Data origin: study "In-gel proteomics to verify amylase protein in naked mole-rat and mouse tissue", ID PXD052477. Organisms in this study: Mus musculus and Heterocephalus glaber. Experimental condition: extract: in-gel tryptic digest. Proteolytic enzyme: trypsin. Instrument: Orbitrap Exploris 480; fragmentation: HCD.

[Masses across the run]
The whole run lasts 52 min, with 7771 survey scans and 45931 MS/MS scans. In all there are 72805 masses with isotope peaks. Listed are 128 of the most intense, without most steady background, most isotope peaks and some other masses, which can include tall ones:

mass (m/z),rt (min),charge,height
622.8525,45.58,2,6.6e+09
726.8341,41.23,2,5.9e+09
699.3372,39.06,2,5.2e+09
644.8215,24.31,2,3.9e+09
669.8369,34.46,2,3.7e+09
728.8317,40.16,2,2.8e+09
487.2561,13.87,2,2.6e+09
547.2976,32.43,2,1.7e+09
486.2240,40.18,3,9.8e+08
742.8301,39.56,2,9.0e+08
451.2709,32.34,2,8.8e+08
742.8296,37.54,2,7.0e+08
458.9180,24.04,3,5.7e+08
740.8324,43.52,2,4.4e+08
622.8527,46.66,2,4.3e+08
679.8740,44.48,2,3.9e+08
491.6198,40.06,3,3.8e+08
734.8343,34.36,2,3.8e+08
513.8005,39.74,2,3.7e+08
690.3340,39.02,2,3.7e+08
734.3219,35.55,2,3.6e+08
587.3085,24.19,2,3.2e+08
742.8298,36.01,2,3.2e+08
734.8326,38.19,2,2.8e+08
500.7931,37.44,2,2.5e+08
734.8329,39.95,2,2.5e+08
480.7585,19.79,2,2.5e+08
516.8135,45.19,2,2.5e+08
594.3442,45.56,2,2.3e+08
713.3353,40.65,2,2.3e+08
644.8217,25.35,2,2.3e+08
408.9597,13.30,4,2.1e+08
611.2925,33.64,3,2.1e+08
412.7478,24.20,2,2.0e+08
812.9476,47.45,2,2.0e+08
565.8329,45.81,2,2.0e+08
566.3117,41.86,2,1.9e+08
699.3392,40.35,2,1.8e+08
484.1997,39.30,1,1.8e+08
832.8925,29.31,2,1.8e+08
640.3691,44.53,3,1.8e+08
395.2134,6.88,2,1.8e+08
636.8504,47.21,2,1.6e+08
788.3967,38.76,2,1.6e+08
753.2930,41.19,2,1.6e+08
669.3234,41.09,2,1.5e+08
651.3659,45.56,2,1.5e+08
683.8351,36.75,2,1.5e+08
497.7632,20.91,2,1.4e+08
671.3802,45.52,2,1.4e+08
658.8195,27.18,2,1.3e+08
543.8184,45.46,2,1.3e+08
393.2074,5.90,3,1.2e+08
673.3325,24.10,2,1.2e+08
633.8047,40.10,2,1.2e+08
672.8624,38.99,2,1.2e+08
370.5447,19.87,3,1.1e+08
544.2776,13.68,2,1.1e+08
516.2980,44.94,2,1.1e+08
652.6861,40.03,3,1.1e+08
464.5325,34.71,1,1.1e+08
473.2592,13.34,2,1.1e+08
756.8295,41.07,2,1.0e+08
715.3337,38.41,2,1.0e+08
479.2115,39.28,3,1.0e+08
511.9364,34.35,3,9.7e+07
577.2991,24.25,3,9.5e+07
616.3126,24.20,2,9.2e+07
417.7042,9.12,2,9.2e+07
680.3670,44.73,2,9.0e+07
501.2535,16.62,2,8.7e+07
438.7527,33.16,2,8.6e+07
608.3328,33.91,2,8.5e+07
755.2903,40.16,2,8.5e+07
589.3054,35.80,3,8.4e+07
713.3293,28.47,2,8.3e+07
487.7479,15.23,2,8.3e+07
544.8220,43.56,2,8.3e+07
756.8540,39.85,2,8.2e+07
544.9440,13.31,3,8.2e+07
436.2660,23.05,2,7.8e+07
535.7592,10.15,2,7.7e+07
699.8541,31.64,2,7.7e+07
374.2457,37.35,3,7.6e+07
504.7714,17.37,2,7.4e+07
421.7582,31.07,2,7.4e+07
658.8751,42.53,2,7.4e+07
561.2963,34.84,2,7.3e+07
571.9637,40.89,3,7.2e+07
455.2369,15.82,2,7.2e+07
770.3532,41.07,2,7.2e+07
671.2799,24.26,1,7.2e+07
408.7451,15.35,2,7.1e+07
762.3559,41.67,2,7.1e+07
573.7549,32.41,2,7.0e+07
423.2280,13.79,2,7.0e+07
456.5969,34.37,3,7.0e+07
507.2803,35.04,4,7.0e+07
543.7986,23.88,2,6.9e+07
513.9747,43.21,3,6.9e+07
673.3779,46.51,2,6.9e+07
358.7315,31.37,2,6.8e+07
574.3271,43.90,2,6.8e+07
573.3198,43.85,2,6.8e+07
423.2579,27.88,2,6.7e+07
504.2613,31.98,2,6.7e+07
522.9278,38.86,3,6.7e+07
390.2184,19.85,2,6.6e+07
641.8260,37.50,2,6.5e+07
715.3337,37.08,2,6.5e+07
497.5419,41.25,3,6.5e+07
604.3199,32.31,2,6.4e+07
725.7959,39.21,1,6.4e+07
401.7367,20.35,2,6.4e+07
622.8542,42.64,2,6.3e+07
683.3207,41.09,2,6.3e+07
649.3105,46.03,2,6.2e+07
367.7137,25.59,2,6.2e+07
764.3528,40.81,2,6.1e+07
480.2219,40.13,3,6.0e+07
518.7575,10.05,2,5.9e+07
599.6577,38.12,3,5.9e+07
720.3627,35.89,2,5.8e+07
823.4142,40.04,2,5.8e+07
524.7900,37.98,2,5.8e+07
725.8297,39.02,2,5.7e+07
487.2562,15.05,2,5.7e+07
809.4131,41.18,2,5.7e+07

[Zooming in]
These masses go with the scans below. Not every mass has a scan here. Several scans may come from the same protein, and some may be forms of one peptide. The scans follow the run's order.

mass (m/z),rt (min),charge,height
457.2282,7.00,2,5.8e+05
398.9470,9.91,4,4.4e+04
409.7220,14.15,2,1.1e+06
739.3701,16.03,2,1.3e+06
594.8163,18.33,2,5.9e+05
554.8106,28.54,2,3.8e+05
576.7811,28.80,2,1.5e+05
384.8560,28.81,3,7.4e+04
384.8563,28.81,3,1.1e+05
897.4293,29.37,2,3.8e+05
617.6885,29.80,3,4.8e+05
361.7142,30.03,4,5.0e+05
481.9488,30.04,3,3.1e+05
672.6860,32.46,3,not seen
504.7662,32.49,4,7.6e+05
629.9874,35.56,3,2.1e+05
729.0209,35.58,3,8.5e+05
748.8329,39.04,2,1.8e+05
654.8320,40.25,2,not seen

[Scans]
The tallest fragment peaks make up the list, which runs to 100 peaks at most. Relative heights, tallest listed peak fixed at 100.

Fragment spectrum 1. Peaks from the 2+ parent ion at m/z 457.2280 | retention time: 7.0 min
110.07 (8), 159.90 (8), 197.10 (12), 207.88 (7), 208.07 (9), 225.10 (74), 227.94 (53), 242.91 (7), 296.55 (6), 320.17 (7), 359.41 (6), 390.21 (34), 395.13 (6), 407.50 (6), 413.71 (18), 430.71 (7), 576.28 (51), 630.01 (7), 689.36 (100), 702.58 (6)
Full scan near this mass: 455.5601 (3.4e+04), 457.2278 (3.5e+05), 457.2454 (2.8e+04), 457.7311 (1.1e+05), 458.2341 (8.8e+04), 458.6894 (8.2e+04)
Potential peptides:
- SHLADSQR: 85%
Fragment annotation:
689.36	y6
225.10	b2
576.28	y5
390.21	y3
413.71	y7++
197.10	a2
110.07	imm(H)
320.17	b3-H2O

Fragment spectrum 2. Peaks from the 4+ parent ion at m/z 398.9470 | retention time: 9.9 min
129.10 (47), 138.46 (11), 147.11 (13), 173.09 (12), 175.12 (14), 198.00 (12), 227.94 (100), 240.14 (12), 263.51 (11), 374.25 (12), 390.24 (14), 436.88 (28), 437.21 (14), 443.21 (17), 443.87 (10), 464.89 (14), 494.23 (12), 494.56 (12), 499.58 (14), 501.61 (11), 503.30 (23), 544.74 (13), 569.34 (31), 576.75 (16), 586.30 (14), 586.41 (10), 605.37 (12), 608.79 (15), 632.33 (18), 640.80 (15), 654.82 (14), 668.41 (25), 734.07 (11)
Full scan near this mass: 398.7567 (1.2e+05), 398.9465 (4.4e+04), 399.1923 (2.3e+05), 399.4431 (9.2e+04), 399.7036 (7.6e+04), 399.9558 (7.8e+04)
Potential peptides: no reliable match

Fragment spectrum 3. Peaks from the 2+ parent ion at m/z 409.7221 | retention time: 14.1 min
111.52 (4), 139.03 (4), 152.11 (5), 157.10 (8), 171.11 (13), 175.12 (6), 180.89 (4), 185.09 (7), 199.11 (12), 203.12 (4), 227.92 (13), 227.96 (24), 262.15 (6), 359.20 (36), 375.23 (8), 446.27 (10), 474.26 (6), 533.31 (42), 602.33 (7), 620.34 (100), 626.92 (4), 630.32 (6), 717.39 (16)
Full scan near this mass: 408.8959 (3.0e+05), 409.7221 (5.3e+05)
Potential peptides:
- TPSSALSR: 99%
Fragment annotation:
620.34	y6
533.31	y5
359.20	y7++
717.39	y7
171.11	a2
199.11	b2
446.27	y4
375.23	y3
157.10	PS-CO internal
185.09	PS internal
602.33	y6-H2O
262.15	y2
175.12	y1

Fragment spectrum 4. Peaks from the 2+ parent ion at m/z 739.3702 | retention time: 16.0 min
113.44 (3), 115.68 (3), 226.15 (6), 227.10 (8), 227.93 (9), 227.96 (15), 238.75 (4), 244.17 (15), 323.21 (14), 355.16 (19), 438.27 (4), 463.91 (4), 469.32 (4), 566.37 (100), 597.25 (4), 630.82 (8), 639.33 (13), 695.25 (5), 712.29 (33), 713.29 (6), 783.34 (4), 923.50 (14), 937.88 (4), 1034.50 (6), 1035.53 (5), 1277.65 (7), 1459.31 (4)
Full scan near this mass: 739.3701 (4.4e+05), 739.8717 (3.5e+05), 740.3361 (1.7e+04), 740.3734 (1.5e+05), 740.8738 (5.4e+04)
Potential peptides:
- [Acetyl]-SAPEQGGQDPPKPK: 90%
Fragment annotation:
566.37	y5
355.16	PEQ internal
244.17	y2
923.50	y9
323.21	PPK internal
639.33	y12++
227.10	PE internal
630.82	y12-NH3++
1277.65	y12
226.15	y2-H2O

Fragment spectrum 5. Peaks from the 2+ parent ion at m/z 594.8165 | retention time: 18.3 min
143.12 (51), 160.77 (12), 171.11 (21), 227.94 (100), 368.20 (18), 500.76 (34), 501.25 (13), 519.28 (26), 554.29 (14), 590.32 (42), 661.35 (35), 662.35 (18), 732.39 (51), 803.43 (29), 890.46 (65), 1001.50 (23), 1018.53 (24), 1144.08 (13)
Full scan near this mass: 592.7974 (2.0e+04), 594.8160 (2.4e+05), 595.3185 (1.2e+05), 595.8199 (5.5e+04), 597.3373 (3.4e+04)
Potential peptides:
- AVQSAAAAAEATK: 99%
Fragment annotation:
890.46	y10
732.39	y8
143.12	a2
590.32	y6
661.35	y7
500.76	y11-H2O++
803.43	y9
519.28	y5
1018.53	y11
1001.50	y11-NH3
171.11	b2
368.20	b4-H2O
501.25	y11-NH3++

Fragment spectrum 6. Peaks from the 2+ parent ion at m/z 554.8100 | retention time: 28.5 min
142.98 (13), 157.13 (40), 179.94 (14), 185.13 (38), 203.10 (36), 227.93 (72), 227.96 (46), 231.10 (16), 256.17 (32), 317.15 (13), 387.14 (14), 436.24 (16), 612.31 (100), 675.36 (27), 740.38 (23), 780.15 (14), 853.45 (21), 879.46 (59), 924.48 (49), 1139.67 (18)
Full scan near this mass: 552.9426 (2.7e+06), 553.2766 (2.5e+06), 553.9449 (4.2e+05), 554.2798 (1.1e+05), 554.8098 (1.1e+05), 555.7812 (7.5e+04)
Potential peptides:
- AIALQPENPR: 90%
Fragment annotation:
612.31	y5
924.48	y8
157.13	a2
185.13	b2
256.17	b3
740.38	y6
853.45	y7

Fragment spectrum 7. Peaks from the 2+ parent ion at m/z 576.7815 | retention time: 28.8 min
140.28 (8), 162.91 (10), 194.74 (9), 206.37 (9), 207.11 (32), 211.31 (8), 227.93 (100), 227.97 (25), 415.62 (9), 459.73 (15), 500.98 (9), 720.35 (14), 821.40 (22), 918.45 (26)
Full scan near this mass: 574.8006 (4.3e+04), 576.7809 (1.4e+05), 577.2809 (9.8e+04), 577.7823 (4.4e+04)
Potential peptides:
- SFPTYC[Carbamidomethyl]HLK: 90%
Fragment annotation:
207.11	a2
918.45	y7
821.40	y6
459.73	y7++
720.35	y5

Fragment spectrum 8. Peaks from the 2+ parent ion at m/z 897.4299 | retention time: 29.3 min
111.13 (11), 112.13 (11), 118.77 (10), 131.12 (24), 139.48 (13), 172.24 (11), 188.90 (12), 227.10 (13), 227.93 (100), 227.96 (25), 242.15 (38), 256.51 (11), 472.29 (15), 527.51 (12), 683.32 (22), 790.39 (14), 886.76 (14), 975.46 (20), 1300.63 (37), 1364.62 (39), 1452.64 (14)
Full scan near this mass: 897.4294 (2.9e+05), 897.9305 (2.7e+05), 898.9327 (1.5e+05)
Potential peptides:
- LQTSPEYGQGM[Oxidation]NPISR: 90%
Fragment annotation:
1364.62	y12
242.15	b2
1300.63	y12-CH4SO
975.46	y9
472.29	y4
790.39	y7

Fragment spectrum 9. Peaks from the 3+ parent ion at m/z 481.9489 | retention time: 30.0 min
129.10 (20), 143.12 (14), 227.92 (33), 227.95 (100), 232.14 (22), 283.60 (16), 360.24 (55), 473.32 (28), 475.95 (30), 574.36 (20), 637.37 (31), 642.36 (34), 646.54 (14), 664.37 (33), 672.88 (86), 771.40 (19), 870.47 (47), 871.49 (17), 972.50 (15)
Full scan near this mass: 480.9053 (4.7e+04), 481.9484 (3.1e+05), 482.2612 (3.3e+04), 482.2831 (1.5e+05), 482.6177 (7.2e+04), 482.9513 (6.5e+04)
Potential peptides:
- VALRSDLDTLKGR: 99%
Fragment annotation:
672.88	y12++
360.24	y3
870.47	b8
642.36	b6
664.37	y12-NH3++
637.37	y11++
475.95	parent-H2O+++
473.32	y4
232.14	y2
574.36	y5
143.12	a2

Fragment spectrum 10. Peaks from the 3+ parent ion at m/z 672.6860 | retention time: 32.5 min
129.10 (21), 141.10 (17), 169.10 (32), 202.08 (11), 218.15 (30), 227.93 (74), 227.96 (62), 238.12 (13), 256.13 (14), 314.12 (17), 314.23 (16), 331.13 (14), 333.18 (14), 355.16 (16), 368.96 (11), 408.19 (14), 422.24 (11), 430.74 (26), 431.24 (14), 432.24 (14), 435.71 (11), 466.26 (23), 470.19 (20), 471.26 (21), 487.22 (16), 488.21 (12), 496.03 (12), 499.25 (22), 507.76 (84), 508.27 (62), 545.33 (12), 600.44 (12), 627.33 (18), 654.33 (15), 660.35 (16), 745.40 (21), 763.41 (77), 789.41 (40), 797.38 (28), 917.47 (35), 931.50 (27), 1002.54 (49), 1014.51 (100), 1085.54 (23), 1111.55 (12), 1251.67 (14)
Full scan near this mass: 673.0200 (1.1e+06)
Potential peptides:
- KHELPSAPAAPQEDLVDAK: 99%
Fragment annotation:
1014.51	y9
507.76	y9++
763.41	b7
1002.54	b10
789.41	y7
917.47	y8
169.10	AP internal
218.15	y2
931.50	b9
430.74	b8++
1085.54	y10
466.26	b9++
499.25	y9-NH3++
129.10	y1-H2O
745.40	b7-H2O
470.19	PQED internal
627.33	y12++
141.10	AP-CO internal
660.35	y6
355.16	PQE internal
654.33	y13-NH3++
256.13	PSA internal
333.18	y3
432.24	y4
238.12	PSA-H2O internal
545.33	y5

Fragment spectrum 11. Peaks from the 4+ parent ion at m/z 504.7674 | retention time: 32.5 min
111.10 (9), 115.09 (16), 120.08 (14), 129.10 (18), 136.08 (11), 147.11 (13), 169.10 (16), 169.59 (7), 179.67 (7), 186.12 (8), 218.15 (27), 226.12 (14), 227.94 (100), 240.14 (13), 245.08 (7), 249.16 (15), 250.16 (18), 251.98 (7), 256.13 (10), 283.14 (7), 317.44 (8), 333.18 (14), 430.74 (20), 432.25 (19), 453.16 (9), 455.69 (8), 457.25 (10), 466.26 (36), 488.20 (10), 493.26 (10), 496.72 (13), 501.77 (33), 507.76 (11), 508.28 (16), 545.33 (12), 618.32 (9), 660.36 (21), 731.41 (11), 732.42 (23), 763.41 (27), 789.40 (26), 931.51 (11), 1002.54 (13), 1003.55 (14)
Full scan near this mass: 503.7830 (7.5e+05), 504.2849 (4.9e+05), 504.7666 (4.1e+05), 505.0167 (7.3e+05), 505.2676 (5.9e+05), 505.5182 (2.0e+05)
The same neutral mass as scan 10, in a different charge state and at about the same time. The peaks in common include that scan's b10, y2, y3, y4, y5, y6, y7 and y9++.
Potential peptides:
- KHELPSAPAAPQEDLVDAK: 99%
Fragment annotation:
466.26	b9++
501.77	b10++
763.41	b7
218.15	y2
789.40	y7
660.36	y6
430.74	b8++
432.25	y4
129.10	y1-H2O
508.28	b4
169.10	AP internal
226.12	PQ internal
333.18	y3
240.14	APA internal
147.11	y1
1002.54	b10
545.33	y5
931.51	b9
507.76	y9++
256.13	PSA internal
493.26	b10-NH3++
457.25	b9-H2O++
618.32	y12-H2O++

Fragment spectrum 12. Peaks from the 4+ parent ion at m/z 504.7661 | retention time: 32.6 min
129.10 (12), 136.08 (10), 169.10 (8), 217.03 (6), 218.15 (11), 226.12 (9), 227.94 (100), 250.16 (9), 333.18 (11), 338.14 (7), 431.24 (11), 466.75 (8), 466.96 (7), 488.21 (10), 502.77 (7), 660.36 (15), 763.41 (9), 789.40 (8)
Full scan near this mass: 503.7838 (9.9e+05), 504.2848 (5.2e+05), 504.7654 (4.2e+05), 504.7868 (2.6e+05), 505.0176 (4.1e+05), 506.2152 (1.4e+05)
Same neutral mass as scan 10, at another charge and at about the same time. Shared peaks include scan 10's b7, y2, y3, y6 and y7.
Potential peptides:
- KHELPSAPAAPQEDLVDAK: 90%
Fragment annotation:
660.36	y6
129.10	y1-H2O
218.15	y2
333.18	y3
763.41	b7
789.40	y7

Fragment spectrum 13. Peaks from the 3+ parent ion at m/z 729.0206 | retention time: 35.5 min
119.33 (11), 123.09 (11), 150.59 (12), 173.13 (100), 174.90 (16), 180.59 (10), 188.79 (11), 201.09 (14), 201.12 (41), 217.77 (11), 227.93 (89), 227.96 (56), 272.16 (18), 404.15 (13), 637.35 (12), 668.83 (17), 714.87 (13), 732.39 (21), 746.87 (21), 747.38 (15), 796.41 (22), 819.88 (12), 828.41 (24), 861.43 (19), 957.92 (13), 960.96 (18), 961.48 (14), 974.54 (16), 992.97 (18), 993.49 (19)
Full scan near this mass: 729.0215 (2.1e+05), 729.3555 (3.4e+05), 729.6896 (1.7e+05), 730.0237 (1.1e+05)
Potential peptides:
- SLAEEYGVNTM[Oxidation]NKDEIISR: 90%
Fragment annotation:
173.13	a2
201.12	b2
828.41	y14++
796.41	y14-CH4SO++
732.39	y6
746.87	y13++
992.97	y17++
960.96	y17-CH4SO++
272.16	b3
668.83	y11++
201.09	AE internal

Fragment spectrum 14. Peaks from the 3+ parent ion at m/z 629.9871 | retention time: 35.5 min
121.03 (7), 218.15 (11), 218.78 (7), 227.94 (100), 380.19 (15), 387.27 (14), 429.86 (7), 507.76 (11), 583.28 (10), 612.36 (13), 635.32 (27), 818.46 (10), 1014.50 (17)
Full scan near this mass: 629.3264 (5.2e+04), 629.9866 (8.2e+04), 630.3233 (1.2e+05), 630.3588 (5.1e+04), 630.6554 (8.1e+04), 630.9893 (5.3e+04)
Compared with scan 10, the neutral mass is about 128.10 Da lighter. Shared peaks include scan 10's y2, y9 and y9++. Moved by the same mass: scan 10's b7 to 635.32 (b6 here).
Potential peptides:
- HELPSAPAAPQEDLVDAK: 60%
Fragment annotation:
635.32	b6
1014.50	y9
380.19	b3
507.76	y9++
218.15	y2

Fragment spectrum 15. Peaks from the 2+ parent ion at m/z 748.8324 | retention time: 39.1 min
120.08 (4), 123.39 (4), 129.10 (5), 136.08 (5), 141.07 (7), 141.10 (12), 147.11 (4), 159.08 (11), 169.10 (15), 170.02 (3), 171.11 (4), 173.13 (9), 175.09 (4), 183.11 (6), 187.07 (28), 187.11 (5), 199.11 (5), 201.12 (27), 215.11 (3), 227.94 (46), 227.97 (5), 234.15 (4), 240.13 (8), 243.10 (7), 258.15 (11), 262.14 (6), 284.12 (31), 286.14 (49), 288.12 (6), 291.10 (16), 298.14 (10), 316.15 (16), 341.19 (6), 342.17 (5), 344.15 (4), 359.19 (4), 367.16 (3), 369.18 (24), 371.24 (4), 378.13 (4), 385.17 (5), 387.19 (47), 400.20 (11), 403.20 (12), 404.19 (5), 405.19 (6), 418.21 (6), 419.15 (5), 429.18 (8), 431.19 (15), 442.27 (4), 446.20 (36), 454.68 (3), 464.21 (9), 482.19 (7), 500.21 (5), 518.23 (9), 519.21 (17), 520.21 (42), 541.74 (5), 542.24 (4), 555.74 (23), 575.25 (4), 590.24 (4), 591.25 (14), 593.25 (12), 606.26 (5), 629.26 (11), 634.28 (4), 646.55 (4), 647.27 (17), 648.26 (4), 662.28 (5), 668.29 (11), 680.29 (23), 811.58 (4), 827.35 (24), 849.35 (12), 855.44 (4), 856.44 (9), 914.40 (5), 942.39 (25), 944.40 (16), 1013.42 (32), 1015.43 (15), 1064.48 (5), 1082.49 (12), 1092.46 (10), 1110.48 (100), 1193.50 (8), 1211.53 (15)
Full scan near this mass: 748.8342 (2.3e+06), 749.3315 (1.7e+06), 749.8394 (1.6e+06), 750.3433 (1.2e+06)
Potential peptides: unidentified

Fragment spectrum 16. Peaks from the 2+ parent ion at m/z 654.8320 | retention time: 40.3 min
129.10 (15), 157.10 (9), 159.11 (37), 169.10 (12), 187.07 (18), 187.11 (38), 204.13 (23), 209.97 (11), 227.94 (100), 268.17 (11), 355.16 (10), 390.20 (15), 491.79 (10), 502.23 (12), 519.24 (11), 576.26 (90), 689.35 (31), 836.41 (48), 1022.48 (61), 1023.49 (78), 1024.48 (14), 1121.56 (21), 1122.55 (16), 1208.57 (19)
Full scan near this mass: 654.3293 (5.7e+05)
Potential peptides:
- VSVGEFIGEGEGK picked at isotope +1: 99%
Fragment annotation:
576.26	y6
1023.49	y10 M+1
1022.48	y10
836.41	y8
187.11	b2
159.11	a2
689.35	y7
204.13	y2
1121.56	y11
1208.57	y12
187.07	GE internal
129.10	y1-H2O
390.20	y4
169.10	b2-H2O
268.17	b3-H2O
519.24	y5
157.10	VG internal

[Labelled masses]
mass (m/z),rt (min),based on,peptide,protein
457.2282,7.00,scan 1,SHLADSQR,Regulator of microtubule dynamics protein 3 (G5BLZ6)
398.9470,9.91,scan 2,unlabelled,-
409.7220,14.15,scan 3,TPSSALSR,CFI
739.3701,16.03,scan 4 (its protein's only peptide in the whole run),[Acetyl]-SAPEQGGQDPPKPK,Perilipin-4-like (A0AAX6RVF3) (rests on one peptide)
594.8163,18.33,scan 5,AVQSAAAAAEATK,Tkfc
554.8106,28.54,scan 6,AIALQPENPR,Regulator of microtubule dynamics protein 3 (G5BLZ6)
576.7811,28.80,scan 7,SFPTYC[Carbamidomethyl]HLK,CFI
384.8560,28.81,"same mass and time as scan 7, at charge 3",SFPTYC[Carbamidomethyl]HLK,CFI
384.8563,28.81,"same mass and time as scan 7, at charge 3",SFPTYC[Carbamidomethyl]HLK,CFI
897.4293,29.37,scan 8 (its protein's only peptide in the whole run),LQTSPEYGQGM[Oxidation]NPISR,Stau1 (rests on one peptide)
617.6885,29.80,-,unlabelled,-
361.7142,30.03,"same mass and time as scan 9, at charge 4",VALRSDLDTLKGR,Tkfc
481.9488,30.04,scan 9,VALRSDLDTLKGR,Tkfc
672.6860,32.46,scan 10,KHELPSAPAAPQEDLVDAK,CFI
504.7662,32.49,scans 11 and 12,KHELPSAPAAPQEDLVDAK,CFI
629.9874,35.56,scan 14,HELPSAPAAPQEDLVDAK (uncertain),"CFI, if the peptide is right"
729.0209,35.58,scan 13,SLAEEYGVNTM[Oxidation]NKDEIISR,NAE1
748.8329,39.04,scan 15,unlabelled,-
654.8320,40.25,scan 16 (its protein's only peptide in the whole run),VSVGEFIGEGEGK picked at isotope +1,Stau1 (rests on one peptide)

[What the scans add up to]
- Scans 1 and 6: 2 peptides of Regulator of microtubule dynamics protein 3 (GW7_18718, G5BLZ6, Heterocephalus glaber). These scans cover residues 176-183 and 404-413 of its 486 residues.
- Scans 3, 7, 10, 11 and 12: 3 peptides of Complement factor I (CFI, A0A0P6JB64, Heterocephalus glaber). These scans cover residues 33-51, 100-108 and 322-329 of its 627 residues. Scan 14 may belong here too.
- Scans 8 and 16: 2 peptides of Double-stranded RNA-binding protein Staufen homolog 1 (Stau1, A0AAX6PSQ8, Heterocephalus glaber). These scans cover residues 226-238 and 281-296 of its 583 residues.